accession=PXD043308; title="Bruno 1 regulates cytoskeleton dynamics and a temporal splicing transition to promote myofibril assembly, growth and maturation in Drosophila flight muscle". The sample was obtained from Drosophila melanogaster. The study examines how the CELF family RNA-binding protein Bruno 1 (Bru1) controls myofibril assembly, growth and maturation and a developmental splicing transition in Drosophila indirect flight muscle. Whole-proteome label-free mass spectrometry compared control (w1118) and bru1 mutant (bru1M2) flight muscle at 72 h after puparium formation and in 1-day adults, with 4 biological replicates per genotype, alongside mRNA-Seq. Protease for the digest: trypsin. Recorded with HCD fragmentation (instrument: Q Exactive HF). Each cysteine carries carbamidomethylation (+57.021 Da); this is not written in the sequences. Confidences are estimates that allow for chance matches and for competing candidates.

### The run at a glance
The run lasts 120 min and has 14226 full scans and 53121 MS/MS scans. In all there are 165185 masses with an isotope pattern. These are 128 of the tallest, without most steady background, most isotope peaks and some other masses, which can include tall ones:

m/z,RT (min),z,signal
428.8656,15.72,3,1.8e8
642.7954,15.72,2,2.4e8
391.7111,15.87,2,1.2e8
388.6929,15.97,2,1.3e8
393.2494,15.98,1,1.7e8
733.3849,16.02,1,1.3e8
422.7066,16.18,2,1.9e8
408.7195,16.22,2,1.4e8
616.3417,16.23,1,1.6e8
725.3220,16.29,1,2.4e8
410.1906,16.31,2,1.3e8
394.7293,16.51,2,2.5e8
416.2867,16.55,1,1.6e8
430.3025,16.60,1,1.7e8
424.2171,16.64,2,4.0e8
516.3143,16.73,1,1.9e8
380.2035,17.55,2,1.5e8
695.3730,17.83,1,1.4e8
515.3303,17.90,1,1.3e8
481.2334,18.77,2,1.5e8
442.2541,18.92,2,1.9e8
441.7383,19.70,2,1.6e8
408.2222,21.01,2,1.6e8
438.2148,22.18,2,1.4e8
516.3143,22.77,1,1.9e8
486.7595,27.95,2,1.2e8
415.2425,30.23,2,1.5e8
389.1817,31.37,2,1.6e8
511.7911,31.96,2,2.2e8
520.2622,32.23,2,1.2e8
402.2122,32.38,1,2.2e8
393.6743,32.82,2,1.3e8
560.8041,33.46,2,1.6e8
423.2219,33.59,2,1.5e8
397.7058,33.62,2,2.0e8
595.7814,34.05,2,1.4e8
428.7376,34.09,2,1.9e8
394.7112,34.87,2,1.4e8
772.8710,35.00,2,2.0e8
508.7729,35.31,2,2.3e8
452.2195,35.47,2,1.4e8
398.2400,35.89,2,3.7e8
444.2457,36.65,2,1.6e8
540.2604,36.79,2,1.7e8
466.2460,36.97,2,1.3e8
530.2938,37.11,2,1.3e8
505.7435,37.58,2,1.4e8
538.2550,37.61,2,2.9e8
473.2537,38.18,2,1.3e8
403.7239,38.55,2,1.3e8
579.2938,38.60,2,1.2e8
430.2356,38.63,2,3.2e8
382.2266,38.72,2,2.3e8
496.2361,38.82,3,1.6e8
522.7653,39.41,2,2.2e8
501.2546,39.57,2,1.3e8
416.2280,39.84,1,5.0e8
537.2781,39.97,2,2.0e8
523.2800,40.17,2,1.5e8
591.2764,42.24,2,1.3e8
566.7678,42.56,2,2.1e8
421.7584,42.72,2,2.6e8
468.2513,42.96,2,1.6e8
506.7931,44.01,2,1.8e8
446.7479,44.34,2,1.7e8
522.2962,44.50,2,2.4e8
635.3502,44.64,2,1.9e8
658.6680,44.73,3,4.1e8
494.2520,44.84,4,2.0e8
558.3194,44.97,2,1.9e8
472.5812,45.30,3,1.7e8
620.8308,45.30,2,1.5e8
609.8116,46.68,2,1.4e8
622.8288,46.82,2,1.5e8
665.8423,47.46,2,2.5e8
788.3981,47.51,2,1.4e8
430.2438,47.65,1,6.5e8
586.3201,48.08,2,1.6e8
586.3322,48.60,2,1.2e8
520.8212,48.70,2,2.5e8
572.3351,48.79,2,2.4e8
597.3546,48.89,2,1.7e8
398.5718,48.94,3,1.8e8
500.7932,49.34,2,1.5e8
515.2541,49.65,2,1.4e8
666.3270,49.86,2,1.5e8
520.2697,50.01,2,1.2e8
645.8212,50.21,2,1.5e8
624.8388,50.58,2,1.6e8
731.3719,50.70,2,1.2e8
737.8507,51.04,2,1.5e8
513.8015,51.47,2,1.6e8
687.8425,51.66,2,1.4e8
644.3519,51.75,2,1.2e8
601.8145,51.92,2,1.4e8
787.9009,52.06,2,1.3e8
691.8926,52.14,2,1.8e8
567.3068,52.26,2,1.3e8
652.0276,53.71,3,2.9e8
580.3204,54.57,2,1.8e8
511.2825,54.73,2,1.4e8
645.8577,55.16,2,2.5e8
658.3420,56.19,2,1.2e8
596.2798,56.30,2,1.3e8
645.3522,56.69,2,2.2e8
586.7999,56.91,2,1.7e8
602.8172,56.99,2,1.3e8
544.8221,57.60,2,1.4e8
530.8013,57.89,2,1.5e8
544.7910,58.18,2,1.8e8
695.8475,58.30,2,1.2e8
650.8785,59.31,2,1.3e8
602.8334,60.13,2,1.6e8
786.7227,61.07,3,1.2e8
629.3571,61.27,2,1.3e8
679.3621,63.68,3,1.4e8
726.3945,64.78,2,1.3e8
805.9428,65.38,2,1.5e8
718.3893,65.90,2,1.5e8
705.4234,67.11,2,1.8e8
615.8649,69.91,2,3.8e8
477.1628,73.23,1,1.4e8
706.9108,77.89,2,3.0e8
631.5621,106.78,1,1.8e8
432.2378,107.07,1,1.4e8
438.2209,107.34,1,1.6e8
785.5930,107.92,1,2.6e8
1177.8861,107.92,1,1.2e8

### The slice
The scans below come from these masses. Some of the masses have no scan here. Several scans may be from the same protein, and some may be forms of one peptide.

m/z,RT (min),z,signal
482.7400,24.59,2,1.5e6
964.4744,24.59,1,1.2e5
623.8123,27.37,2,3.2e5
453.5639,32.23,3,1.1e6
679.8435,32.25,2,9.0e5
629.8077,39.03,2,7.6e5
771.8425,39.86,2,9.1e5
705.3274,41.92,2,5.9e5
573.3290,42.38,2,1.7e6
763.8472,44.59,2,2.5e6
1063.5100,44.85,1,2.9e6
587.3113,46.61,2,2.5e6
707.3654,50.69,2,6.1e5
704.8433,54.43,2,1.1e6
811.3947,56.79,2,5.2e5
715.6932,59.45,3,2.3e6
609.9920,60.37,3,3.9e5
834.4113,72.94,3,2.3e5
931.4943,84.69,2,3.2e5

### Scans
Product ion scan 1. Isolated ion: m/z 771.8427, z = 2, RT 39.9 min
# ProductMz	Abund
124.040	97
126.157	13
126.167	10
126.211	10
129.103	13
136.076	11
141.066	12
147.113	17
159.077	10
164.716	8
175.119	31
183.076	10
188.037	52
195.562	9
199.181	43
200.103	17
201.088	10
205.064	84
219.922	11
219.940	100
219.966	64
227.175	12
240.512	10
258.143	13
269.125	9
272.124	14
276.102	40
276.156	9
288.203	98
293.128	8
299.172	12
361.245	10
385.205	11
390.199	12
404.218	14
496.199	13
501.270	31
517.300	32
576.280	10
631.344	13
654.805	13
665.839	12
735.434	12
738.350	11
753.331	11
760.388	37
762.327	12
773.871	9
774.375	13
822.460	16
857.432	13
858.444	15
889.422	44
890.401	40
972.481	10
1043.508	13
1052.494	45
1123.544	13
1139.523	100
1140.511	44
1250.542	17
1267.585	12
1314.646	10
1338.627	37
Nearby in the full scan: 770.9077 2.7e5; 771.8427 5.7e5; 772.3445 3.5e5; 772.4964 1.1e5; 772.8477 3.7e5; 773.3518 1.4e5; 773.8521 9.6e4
Top hit: GM(+15.99)AQSYEENLQEK (firm, 99%)
Source protein: Titin (sls, Q9I7U4)
Labelled peaks: 129.103 -> y1-H2O, 136.076 -> imm. Y, 141.066 -> b2-CH4SO, 147.113 -> y1, 205.064 -> b2, 258.143 -> y2-H2O, 276.102 -> b3, 276.156 -> y2, 404.218 -> y3, 517.300 -> y4, 631.344 -> y5, 760.388 -> y6, 889.422 -> y7, 1052.494 -> y8, 1139.523 -> y9, 1250.542 -> y10-NH3, 1267.585 -> y10, 1338.627 -> y11

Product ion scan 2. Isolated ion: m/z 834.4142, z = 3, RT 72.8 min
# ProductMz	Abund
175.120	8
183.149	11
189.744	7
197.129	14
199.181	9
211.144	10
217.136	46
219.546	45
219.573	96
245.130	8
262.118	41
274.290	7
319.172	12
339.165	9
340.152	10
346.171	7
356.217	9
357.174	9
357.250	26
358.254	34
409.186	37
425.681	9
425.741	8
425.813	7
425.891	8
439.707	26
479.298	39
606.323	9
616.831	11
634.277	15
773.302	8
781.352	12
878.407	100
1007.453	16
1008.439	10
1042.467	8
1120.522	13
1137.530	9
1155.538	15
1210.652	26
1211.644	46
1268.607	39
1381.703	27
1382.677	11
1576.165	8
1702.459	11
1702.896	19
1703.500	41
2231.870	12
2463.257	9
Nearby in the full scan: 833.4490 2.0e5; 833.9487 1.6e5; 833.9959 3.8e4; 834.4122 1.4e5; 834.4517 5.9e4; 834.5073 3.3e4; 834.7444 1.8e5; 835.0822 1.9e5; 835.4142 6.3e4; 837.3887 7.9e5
Top hit: MLEEDSVHTLLIIEPFAEDSGR (firm, 99%)
Source protein: Titin (sls, Q9I7U4)
Labelled peaks: 175.120 -> y1, 217.136 -> a2, 245.130 -> b2, 319.172 -> y3, 356.217 -> int(IIE), 439.707 -> y8++, 634.277 -> y6, 781.352 -> y7, 878.407 -> y8, 1007.453 -> y9, 1042.467 -> b9, 1120.522 -> y10, 1137.530 -> b10-H2O, 1155.538 -> b10, 1268.607 -> b11, 1381.703 -> b12, 1702.896 -> b15-H2O

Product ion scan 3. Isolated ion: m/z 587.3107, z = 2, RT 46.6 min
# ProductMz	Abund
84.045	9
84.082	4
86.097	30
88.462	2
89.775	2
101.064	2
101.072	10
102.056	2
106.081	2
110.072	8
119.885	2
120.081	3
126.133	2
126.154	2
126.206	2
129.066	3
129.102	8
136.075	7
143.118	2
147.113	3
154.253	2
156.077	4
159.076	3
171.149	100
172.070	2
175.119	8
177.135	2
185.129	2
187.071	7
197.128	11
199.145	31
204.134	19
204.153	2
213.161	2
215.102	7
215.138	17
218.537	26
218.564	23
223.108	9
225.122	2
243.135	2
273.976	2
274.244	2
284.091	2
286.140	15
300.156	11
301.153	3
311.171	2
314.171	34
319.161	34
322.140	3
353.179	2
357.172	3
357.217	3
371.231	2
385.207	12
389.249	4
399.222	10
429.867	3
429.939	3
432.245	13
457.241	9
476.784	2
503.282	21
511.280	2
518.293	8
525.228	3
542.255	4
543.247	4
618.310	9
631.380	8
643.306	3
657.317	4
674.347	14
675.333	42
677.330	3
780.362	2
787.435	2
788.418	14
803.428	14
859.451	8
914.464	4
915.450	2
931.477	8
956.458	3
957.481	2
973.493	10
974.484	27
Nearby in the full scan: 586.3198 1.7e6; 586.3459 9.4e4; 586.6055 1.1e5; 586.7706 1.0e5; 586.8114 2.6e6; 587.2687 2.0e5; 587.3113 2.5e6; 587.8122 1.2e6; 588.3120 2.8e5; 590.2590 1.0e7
Top hit: EIQGDLEITR (firm, 99%)
Source protein: Titin (sls, Q9I7U4)
Labelled peaks: 84.045 -> imm. E-H2O, 86.097 -> imm. L/I, 101.072 -> imm. Q, 102.056 -> a1, 175.119 -> y1, 215.138 -> a2, 225.122 -> b2-H2O, 243.135 -> b2, 353.179 -> b3-H2O, 389.249 -> y3, 457.241 -> y8-H2O++, 518.293 -> y4, 525.228 -> b5-H2O, 543.247 -> b5, 631.380 -> y5, 803.428 -> y7, 914.464 -> y8-NH3, 931.477 -> y8

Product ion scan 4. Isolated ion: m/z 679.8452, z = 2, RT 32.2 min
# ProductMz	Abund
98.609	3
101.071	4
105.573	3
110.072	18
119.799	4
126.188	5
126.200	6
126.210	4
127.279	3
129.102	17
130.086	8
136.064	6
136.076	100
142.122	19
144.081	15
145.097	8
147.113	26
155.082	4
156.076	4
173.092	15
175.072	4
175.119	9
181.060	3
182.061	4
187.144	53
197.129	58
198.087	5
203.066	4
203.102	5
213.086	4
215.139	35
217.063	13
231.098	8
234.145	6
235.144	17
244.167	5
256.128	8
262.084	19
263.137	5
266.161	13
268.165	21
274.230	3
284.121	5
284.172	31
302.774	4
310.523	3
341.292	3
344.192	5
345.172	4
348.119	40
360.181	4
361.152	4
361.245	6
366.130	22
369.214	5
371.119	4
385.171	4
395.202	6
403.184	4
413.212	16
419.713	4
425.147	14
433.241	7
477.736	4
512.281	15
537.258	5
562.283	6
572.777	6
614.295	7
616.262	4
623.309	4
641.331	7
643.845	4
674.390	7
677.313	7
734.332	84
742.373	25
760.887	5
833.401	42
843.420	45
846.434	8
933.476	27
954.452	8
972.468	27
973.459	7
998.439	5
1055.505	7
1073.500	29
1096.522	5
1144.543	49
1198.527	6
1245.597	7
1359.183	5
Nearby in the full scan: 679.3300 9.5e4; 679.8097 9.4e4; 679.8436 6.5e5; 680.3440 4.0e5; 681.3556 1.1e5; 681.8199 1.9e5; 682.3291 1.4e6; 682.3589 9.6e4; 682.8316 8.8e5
Top hit: ITATETTEVEHK (firm, 99%)
Source protein: Titin (sls, Q9I7U4)
Labelled peaks: 110.072 -> imm. H, 129.102 -> y1-H2O, 130.086 -> y1-NH3, 145.097 -> int(TA-CO), 147.113 -> y1, 155.082 -> int(TA-H2O), 173.092 -> int(TA), 187.144 -> a2, 197.129 -> b2-H2O, 203.102 -> int(TT), 213.086 -> int(TE-H2O), 215.139 -> b2, 231.098 -> int(TE), 266.161 -> y2-H2O, 268.165 -> b3-H2O, 284.172 -> y2, 369.214 -> b4-H2O, 395.202 -> y3-H2O, 403.184 -> int(TATE), 413.212 -> y3, 477.736 -> y8-H2O++, 512.281 -> y4, 537.258 -> y9++, 572.777 -> y10++, 614.295 -> y11-H2O++, 623.309 -> y11++, 641.331 -> y5, 742.373 -> y6, 843.420 -> y7, 954.452 -> y8-H2O, 972.468 -> y8, 1055.505 -> y9-H2O, 1073.500 -> y9, 1144.543 -> y10, 1245.597 -> y11

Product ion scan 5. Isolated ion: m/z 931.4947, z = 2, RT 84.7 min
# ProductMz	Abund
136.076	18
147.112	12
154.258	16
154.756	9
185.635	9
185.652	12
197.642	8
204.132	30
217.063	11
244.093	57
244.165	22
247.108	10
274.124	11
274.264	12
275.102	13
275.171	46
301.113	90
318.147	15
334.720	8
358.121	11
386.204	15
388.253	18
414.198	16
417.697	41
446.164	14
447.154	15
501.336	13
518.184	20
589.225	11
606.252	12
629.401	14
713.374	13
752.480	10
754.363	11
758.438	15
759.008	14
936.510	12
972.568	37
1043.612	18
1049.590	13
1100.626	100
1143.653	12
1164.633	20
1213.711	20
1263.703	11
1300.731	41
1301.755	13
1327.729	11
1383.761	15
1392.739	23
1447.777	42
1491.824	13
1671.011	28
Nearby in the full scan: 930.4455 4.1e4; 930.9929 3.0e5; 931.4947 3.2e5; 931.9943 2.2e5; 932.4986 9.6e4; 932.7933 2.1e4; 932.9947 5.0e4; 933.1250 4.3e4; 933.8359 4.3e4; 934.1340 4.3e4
Top hit: DQGIM(+15.99)SLGATLEQIIAGK selected as M+1 (firm, 99%)
Source protein: Titin (sls, Q9I7U4)
Labelled peaks: 147.112 -> y1, 204.132 -> y2, 244.093 -> b2, 275.171 -> y3, 301.113 -> b3, 318.147 -> int(GIM(+15.99)), 386.204 -> a4, 388.253 -> y4, 414.198 -> b4, 501.336 -> y5, 629.401 -> y6, 758.438 -> y7, 972.568 -> y9, 1043.612 -> y10, 1100.626 -> y11, 1213.711 -> y12, 1300.731 -> y13, 1447.777 -> y14

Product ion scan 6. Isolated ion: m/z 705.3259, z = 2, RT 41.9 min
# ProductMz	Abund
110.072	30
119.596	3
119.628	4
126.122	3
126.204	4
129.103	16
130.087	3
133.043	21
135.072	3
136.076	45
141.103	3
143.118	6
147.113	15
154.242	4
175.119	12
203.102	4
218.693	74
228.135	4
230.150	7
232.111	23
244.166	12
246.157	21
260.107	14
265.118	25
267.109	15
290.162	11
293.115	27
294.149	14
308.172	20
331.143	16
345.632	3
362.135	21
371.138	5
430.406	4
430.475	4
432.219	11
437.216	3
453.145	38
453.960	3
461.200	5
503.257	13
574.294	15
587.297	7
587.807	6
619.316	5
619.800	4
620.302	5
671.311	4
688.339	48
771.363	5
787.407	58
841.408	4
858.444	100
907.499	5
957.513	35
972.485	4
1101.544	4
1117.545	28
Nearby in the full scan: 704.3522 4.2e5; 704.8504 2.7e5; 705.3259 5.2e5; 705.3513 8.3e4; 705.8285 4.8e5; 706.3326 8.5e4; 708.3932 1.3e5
Top hit: YECVAVNAAGEAR (firm, 99%)
Source protein: Titin (sls, Q9I7U4)
Labelled peaks: 133.043 -> imm. C(cam), 136.076 -> imm. Y, 175.119 -> y1, 232.111 -> int(CV-CO), 246.157 -> y2, 260.107 -> int(CV), 265.118 -> a2, 293.115 -> b2, 331.143 -> int(CVA), 432.219 -> y4, 453.145 -> b3, 503.257 -> y5, 574.294 -> y6, 671.311 -> y7-NH3, 688.339 -> y7, 787.407 -> y8, 858.444 -> y9, 957.513 -> y10, 1117.545 -> y11

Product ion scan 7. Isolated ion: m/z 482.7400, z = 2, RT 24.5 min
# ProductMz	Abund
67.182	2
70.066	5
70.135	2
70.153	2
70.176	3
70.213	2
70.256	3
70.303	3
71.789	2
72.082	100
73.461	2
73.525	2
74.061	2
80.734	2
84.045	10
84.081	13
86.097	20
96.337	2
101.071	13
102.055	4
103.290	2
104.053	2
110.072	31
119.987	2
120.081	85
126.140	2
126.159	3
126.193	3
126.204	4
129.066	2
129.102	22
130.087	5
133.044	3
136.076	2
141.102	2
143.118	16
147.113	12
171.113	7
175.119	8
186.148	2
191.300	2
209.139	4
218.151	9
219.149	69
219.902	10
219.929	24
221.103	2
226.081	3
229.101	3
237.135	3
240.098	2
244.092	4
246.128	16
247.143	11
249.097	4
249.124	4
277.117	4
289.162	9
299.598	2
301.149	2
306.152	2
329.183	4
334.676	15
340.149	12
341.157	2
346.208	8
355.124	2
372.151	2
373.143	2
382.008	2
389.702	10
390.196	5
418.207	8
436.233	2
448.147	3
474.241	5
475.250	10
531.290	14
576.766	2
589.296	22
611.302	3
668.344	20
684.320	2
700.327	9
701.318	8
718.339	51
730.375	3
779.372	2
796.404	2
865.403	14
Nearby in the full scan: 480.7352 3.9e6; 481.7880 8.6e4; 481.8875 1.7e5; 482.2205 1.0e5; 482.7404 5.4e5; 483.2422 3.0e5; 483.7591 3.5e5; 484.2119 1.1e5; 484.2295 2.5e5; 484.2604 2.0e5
Top hit: VFENEQAK (firm, 99%)
Source protein: Titin (sls, Q9I7U4)
Labelled peaks: 72.082 -> imm. V, 84.045 -> imm. E-H2O, 84.081 -> imm. K-NH3, 101.071 -> imm. Q, 102.055 -> imm. E, 120.081 -> imm. F, 129.102 -> y1-H2O, 130.087 -> y1-NH3, 147.113 -> y1, 218.151 -> y2, 219.149 -> a2, 226.081 -> int(EN-H2O), 244.092 -> int(EN), 247.143 -> b2, 249.124 -> int(FE-CO), 277.117 -> int(FE), 329.183 -> y3-NH3, 346.208 -> y3, 372.151 -> int(NEQ), 475.250 -> y4, 589.296 -> y5, 700.327 -> y6-H2O, 701.318 -> y6-NH3, 718.339 -> y6, 865.403 -> y7

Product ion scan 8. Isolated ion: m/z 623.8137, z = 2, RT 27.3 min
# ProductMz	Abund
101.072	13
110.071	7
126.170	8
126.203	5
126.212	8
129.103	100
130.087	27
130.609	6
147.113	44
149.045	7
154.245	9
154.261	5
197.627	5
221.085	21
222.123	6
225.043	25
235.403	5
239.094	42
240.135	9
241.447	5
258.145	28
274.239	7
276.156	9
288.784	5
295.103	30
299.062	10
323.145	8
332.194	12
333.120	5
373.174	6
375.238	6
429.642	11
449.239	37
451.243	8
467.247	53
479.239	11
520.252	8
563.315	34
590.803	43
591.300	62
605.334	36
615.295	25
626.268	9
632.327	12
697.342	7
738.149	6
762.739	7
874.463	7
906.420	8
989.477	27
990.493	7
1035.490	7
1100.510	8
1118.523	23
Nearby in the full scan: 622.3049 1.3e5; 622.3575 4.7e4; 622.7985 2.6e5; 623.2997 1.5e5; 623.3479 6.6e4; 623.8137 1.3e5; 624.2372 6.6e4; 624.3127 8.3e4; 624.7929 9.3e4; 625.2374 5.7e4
Top hit: KEDEIVQEEK (firm, 99%)
Source protein: Titin (sls, Q9I7U4)
Labelled peaks: 101.072 -> imm. Q, 129.103 -> y1-H2O, 130.087 -> y1-NH3, 147.113 -> y1, 240.135 -> b2-H2O, 258.145 -> b2, 276.156 -> y2, 373.174 -> b3, 615.295 -> b5, 632.327 -> y5, 697.342 -> b6-NH3, 874.463 -> y7, 989.477 -> y8, 1100.510 -> b9, 1118.523 -> y9

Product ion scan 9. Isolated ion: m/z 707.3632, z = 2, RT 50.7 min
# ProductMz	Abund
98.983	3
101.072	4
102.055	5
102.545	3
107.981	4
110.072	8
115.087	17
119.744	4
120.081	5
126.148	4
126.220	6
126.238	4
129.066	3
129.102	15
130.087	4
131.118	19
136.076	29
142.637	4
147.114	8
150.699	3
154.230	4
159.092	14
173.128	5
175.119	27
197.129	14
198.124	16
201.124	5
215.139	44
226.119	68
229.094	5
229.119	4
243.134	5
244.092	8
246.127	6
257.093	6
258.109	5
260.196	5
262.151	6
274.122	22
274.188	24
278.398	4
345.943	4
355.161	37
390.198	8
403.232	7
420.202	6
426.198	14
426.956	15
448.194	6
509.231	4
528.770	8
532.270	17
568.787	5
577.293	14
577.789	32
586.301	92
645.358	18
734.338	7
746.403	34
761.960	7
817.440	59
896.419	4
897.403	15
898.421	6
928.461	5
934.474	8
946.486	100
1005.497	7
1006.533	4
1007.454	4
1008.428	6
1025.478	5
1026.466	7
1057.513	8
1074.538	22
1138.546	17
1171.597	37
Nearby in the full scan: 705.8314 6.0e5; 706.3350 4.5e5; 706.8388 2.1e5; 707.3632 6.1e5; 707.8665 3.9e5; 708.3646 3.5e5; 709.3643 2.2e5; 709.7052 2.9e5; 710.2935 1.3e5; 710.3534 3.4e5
Top hit: ELPQEATIEEVR (firm, 99%)
Source protein: Titin (sls, Q9I7U4)
Labelled peaks: 101.072 -> imm. Q, 102.055 -> a1, 175.119 -> y1, 198.124 -> int(PQ-CO), 201.124 -> int(EV-CO), 215.139 -> a2, 226.119 -> int(PQ), 229.119 -> int(EV), 243.134 -> b2, 258.109 -> int(QE), 274.188 -> y2, 355.161 -> int(PQE), 403.232 -> y3, 426.198 -> int(PQEA), 528.770 -> y9-H2O++, 532.270 -> y4, 577.293 -> y10-H2O++, 577.789 -> y10-NH3++, 586.301 -> y10++, 645.358 -> y5, 746.403 -> y6, 817.440 -> y7, 928.461 -> y8-H2O, 946.486 -> y8, 1057.513 -> y9-NH3, 1074.538 -> y9, 1171.597 -> y10

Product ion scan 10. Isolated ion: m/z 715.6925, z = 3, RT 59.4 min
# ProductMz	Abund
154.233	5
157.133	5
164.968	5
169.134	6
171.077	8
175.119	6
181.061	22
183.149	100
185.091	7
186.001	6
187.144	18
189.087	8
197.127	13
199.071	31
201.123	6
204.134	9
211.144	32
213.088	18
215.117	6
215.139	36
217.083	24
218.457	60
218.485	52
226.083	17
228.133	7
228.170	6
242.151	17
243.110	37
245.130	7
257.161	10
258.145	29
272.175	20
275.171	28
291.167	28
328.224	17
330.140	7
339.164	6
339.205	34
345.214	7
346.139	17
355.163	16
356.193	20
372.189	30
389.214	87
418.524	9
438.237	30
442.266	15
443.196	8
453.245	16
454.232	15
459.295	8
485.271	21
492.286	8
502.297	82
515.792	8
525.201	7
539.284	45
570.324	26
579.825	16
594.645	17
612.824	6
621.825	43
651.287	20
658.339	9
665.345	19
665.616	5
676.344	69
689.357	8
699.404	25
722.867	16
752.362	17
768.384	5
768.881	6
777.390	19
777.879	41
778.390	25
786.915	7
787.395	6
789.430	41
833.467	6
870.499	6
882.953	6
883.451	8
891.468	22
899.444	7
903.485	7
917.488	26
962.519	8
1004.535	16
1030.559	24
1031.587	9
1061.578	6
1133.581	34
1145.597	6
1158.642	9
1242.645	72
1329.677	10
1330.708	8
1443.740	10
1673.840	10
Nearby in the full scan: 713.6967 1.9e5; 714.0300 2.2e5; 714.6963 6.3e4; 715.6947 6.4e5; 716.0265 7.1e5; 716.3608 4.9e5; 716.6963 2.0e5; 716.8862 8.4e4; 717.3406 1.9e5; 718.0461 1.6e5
Top hit: ESFPIQNSPDLQIHTFSGK (firm, 99%)
Source protein: Titin (sls, Q9I7U4)
Labelled peaks: 189.087 -> a2, 199.071 -> b2-H2O, 204.134 -> y2, 217.083 -> b2, 291.167 -> y3, 330.140 -> int(QNS), 339.205 -> int(PIQ), 346.139 -> b3-H2O, 356.193 -> int(IQN), 438.237 -> y4, 443.196 -> b4-H2O, 453.245 -> int(PIQN), 454.232 -> int(PDLQ), 515.792 -> y9++, 539.284 -> y5, 594.645 -> y16+++, 612.824 -> y11-H2O++, 621.825 -> y11++, 658.339 -> y6-H2O, 665.345 -> y12++, 676.344 -> y6, 777.390 -> y14-H2O++, 777.879 -> y14-NH3++, 789.430 -> y7, 882.953 -> y16-NH3++, 883.451 -> y16-NH3++ M+1, 891.468 -> y16++, 917.488 -> y8, 1030.559 -> y9, 1145.597 -> y10, 1242.645 -> y11, 1329.677 -> y12, 1443.740 -> y13

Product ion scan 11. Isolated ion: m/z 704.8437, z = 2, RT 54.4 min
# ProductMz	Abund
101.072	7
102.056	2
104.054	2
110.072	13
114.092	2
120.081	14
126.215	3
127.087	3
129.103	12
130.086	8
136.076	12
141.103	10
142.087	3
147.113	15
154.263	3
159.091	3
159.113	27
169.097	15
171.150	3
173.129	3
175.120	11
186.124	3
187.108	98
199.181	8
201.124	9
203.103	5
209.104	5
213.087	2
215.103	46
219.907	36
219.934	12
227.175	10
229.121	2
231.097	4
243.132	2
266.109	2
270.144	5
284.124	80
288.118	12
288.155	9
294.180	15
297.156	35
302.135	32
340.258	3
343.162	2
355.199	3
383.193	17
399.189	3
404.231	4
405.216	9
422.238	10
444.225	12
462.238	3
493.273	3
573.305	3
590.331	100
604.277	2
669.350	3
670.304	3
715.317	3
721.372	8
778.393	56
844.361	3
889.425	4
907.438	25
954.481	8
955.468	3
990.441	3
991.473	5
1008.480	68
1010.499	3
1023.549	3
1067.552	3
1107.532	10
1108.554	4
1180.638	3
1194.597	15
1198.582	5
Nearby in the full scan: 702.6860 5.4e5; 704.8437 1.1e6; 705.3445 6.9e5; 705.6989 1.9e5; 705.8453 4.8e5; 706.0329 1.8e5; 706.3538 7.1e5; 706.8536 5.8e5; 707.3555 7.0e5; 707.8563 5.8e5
Top hit: DVSVTEGMPAQFK (firm, 99%)
Source protein: Titin (sls, Q9I7U4)
Labelled peaks: 101.072 -> imm. Q, 102.056 -> imm. E, 104.054 -> imm. M, 120.081 -> imm. F, 129.103 -> y1-H2O, 130.086 -> y1-NH3, 141.103 -> int(PA-CO), 147.113 -> y1, 169.097 -> int(PA), 173.129 -> int(VT-CO), 187.108 -> a2, 201.124 -> int(VT), 203.103 -> int(TE-CO), 213.087 -> int(TE-H2O), 215.103 -> b2, 231.097 -> int(TE), 270.144 -> int(SVT-H2O), 284.124 -> b3-H2O, 288.118 -> int(TEG), 288.155 -> int(SVT), 294.180 -> y2, 297.156 -> int(PAQ), 302.135 -> b3, 383.193 -> b4-H2O, 404.231 -> y3-H2O, 405.216 -> y3-NH3, 422.238 -> y3, 444.225 -> int(PAQF), 493.273 -> y4, 573.305 -> y5-NH3, 590.331 -> y5, 670.304 -> b7-H2O, 721.372 -> y6, 778.393 -> y7, 889.425 -> y8-H2O, 907.438 -> y8, 1008.480 -> y9, 1194.597 -> y11

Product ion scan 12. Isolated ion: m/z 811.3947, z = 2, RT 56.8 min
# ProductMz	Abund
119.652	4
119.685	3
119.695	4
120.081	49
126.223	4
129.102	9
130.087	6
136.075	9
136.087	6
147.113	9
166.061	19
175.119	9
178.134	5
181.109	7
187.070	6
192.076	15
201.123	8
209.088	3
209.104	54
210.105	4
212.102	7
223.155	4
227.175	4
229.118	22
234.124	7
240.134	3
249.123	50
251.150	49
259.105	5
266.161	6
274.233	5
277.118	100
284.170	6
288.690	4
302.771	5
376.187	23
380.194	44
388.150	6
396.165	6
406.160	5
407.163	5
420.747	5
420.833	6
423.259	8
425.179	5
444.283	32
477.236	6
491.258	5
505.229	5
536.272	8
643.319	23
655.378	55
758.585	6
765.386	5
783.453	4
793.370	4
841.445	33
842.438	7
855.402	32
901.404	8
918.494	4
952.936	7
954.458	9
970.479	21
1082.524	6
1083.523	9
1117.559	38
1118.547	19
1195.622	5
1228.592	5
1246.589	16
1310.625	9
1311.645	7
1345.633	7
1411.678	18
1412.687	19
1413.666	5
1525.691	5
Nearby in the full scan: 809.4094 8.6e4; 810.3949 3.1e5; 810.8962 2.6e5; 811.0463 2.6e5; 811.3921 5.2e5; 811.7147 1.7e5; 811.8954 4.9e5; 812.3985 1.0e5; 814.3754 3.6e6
Top hit: FEVEFEGEPNPTVK (firm, 99%)
Source protein: Titin (sls, Q9I7U4)
Labelled peaks: 120.081 -> imm. F, 129.102 -> y1-H2O, 130.087 -> y1-NH3, 147.113 -> y1, 187.070 -> int(EG), 201.123 -> int(TV), 212.102 -> int(PN), 229.118 -> int(EV), 249.123 -> a2, 259.105 -> b2-H2O, 277.118 -> b2, 376.187 -> b3, 388.150 -> int(EFE-H2O), 406.160 -> int(EFE), 444.283 -> y4, 477.236 -> y9-NH3++, 505.229 -> b4, 655.378 -> y6, 841.445 -> y8, 970.479 -> y9, 1117.559 -> y10, 1228.592 -> y11-H2O, 1246.589 -> y11

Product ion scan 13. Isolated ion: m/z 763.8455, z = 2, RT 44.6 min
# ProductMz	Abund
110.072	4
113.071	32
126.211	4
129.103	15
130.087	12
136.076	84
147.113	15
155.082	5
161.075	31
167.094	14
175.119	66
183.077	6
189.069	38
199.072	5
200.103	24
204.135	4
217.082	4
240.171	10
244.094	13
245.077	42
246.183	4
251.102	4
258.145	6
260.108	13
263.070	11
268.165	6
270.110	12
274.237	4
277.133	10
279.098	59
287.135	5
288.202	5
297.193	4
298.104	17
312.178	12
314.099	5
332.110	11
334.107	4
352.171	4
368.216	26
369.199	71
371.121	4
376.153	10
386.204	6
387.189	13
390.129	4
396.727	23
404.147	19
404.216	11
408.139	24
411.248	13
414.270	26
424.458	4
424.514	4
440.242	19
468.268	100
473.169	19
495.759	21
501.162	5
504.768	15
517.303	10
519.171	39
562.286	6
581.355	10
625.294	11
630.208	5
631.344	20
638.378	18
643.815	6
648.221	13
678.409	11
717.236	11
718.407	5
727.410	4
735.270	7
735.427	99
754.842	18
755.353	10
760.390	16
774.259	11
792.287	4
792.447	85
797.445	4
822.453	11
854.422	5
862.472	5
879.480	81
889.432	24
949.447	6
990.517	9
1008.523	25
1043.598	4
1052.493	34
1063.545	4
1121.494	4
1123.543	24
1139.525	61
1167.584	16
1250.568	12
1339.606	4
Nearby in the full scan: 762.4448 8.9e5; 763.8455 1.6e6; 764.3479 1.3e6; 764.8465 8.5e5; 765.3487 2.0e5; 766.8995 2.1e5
Compared with scan 1, this peptide measures about 15.99 Da lighter. Shared peaks include scan 1's y1, y3, y4, y5, y6, y7, y8 and y9. Shifted by that mass: that scan's b2 to 189.069, b3 to 260.108.
Top hit: GMAQSYEENLQEK (firm, 99%)
Source protein: Titin (sls, Q9I7U4)
Labelled peaks: 129.103 -> y1-H2O, 130.087 -> y1-NH3, 136.076 -> imm. Y, 147.113 -> y1, 161.075 -> a2, 189.069 -> b2, 258.145 -> y2-H2O, 260.108 -> b3, 287.135 -> int(AQS), 386.204 -> y3-H2O, 387.189 -> y3-NH3, 404.216 -> y3, 517.303 -> y4, 625.294 -> y10-H2O++, 631.344 -> y5, 754.842 -> precursor-H2O++, 760.390 -> y6, 889.432 -> y7, 1052.493 -> y8, 1139.525 -> y9, 1250.568 -> y10-NH3

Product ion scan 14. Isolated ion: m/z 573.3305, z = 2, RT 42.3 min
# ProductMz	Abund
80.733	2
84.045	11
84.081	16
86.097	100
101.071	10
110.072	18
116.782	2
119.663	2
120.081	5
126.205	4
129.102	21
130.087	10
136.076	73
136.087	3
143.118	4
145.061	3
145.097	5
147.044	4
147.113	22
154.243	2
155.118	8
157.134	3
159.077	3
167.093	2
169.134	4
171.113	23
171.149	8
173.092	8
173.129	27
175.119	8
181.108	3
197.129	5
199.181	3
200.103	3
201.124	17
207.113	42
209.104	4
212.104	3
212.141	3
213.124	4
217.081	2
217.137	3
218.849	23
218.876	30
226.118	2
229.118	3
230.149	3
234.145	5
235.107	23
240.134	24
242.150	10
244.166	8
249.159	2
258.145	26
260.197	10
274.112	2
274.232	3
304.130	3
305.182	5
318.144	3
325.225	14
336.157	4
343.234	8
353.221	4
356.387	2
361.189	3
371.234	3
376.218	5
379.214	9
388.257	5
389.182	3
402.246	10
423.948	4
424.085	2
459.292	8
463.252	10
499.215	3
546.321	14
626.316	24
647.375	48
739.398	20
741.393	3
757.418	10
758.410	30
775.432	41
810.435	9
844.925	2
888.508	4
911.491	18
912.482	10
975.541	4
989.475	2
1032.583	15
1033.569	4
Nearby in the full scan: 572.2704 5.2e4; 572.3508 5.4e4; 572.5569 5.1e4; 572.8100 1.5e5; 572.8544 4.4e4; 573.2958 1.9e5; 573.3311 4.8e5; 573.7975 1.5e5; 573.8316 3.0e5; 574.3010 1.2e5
Top hit: LGSIQTSAQLK (firm, 99%)
Source protein: Titin (sls, Q9I7U4)
Labelled peaks: 84.045 -> imm. Q-NH3, 84.081 -> imm. K-NH3, 86.097 -> imm. L/I, 101.071 -> imm. Q, 129.102 -> y1-H2O, 130.087 -> y1-NH3, 143.118 -> a2, 145.061 -> int(GS), 147.113 -> y1, 159.077 -> int(SA), 171.113 -> b2, 173.129 -> int(SI-CO), 200.103 -> int(AQ), 201.124 -> int(SI), 230.149 -> a3, 240.134 -> b3-H2O, 242.150 -> int(IQ), 258.145 -> b3, 260.197 -> y2, 343.234 -> a4, 353.221 -> b4-H2O, 371.234 -> b4, 379.214 -> y7-H2O++, 388.257 -> y3, 459.292 -> y4, 546.321 -> y5, 647.375 -> y6, 757.418 -> y7-H2O, 758.410 -> b8, 775.432 -> y7, 888.508 -> y8, 975.541 -> y9, 1032.583 -> y10
Likely also present: YATALYSAASK/2 at m/z 573.30, with 234.145 -> y2, 235.107 -> b2, 305.182 -> y3, 336.157 -> b3, 376.218 -> y4, 463.252 -> y5, 626.316 -> y6, 739.398 -> y7, 810.435 -> y8

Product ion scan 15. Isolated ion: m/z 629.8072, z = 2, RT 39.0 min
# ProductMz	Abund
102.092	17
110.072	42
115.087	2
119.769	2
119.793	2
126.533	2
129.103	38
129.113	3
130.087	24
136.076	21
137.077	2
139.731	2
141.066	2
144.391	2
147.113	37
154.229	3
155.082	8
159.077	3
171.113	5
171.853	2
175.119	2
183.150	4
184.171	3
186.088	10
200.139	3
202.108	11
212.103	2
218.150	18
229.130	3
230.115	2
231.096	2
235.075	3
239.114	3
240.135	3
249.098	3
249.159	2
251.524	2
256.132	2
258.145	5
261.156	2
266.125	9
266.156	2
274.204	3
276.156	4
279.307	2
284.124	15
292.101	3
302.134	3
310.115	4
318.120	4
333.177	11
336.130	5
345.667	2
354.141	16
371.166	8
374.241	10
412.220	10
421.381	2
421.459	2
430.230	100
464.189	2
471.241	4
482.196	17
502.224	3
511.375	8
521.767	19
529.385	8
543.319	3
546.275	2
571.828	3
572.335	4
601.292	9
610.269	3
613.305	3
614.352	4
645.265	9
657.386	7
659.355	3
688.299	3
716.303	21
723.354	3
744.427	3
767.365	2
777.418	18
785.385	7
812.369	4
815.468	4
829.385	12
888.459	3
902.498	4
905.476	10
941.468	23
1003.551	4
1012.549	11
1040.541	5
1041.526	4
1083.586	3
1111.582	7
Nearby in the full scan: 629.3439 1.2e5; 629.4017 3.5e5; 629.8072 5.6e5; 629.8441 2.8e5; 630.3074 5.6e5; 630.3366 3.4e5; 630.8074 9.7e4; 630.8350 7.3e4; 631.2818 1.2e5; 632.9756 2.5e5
Top hit: DTHQYAIPGEK (firm, 99%)
Source protein: Titin (sls, Q9I7U4)
Labelled peaks: 110.072 -> imm. H, 129.103 -> y1-H2O, 130.087 -> y1-NH3, 136.076 -> imm. Y, 137.077 -> imm. Y M+1, 147.113 -> y1, 155.082 -> int(PG), 239.114 -> int(TH), 258.145 -> y2-H2O, 266.125 -> int(HQ), 276.156 -> y2, 284.124 -> int(PGE), 333.177 -> y3, 336.130 -> b3-H2O, 354.141 -> b3, 412.220 -> y4-H2O, 430.230 -> y4, 464.189 -> b4-H2O, 482.196 -> b4, 521.767 -> y9++, 543.319 -> y5, 614.352 -> y6, 645.265 -> b5, 716.303 -> b6, 777.418 -> y7, 829.385 -> b7, 905.476 -> y8

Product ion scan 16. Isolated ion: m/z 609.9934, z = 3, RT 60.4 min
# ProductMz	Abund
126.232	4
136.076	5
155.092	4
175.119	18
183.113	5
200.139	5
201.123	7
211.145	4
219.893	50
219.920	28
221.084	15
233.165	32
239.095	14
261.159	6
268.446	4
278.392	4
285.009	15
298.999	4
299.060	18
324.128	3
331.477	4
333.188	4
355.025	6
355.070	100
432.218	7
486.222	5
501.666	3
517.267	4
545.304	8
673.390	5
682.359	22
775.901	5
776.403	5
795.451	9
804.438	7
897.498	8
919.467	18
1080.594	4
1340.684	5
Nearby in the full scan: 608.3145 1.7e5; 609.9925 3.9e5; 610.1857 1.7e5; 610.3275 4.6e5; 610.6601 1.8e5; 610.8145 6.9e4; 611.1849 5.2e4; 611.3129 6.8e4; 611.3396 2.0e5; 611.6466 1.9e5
Top hit: FIQVEDSTLLHLQER (firm, 99%)
Source protein: Titin (sls, Q9I7U4)
Labelled peaks: 175.119 -> y1, 233.165 -> a2, 261.159 -> b2, 432.218 -> y3, 545.304 -> y4, 682.359 -> y5, 775.901 -> y13-NH3++, 776.403 -> y13-NH3++ M+1, 795.451 -> y6, 1340.684 -> y11

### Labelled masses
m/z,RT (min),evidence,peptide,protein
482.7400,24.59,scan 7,VFENEQAK,sls
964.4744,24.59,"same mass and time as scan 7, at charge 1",VFENEQAK,sls
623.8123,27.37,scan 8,KEDEIVQEEK,sls
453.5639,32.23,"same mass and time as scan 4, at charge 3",ITATETTEVEHK,sls
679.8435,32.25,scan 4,ITATETTEVEHK,sls
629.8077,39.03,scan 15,DTHQYAIPGEK,sls
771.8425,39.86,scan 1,GM(+15.99)AQSYEENLQEK,sls
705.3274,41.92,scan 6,YECVAVNAAGEAR,sls
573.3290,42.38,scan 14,LGSIQTSAQLK,sls
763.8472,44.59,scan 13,GMAQSYEENLQEK,sls
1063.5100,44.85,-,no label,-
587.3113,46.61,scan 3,EIQGDLEITR,sls
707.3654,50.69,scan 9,ELPQEATIEEVR,sls
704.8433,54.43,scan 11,DVSVTEGMPAQFK,sls
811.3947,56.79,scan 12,FEVEFEGEPNPTVK,sls
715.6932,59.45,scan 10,ESFPIQNSPDLQIHTFSGK,sls
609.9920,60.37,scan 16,FIQVEDSTLLHLQER,sls
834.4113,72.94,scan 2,MLEEDSVHTLLIIEPFAEDSGR,sls
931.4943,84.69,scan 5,DQGIM(+15.99)SLGATLEQIIAGK selected as M+1,sls

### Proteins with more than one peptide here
- Scans 1, 2, 3, 4, 5, 6, 7, 8, 9, 10, 11, 12, 13, 14, 15 and 16: 15 peptides of Titin (sls, Q9I7U4). These scans cover residues 4285-4295, 4304-4316, 4354-4363, 4365-4376, 4405-4426, 4430-4448, 4545-4579, 4682-4692, 4710-4722, 4940-4957, 5252-5266, 6121-6132 and 6159-6168 of its 18141 residues.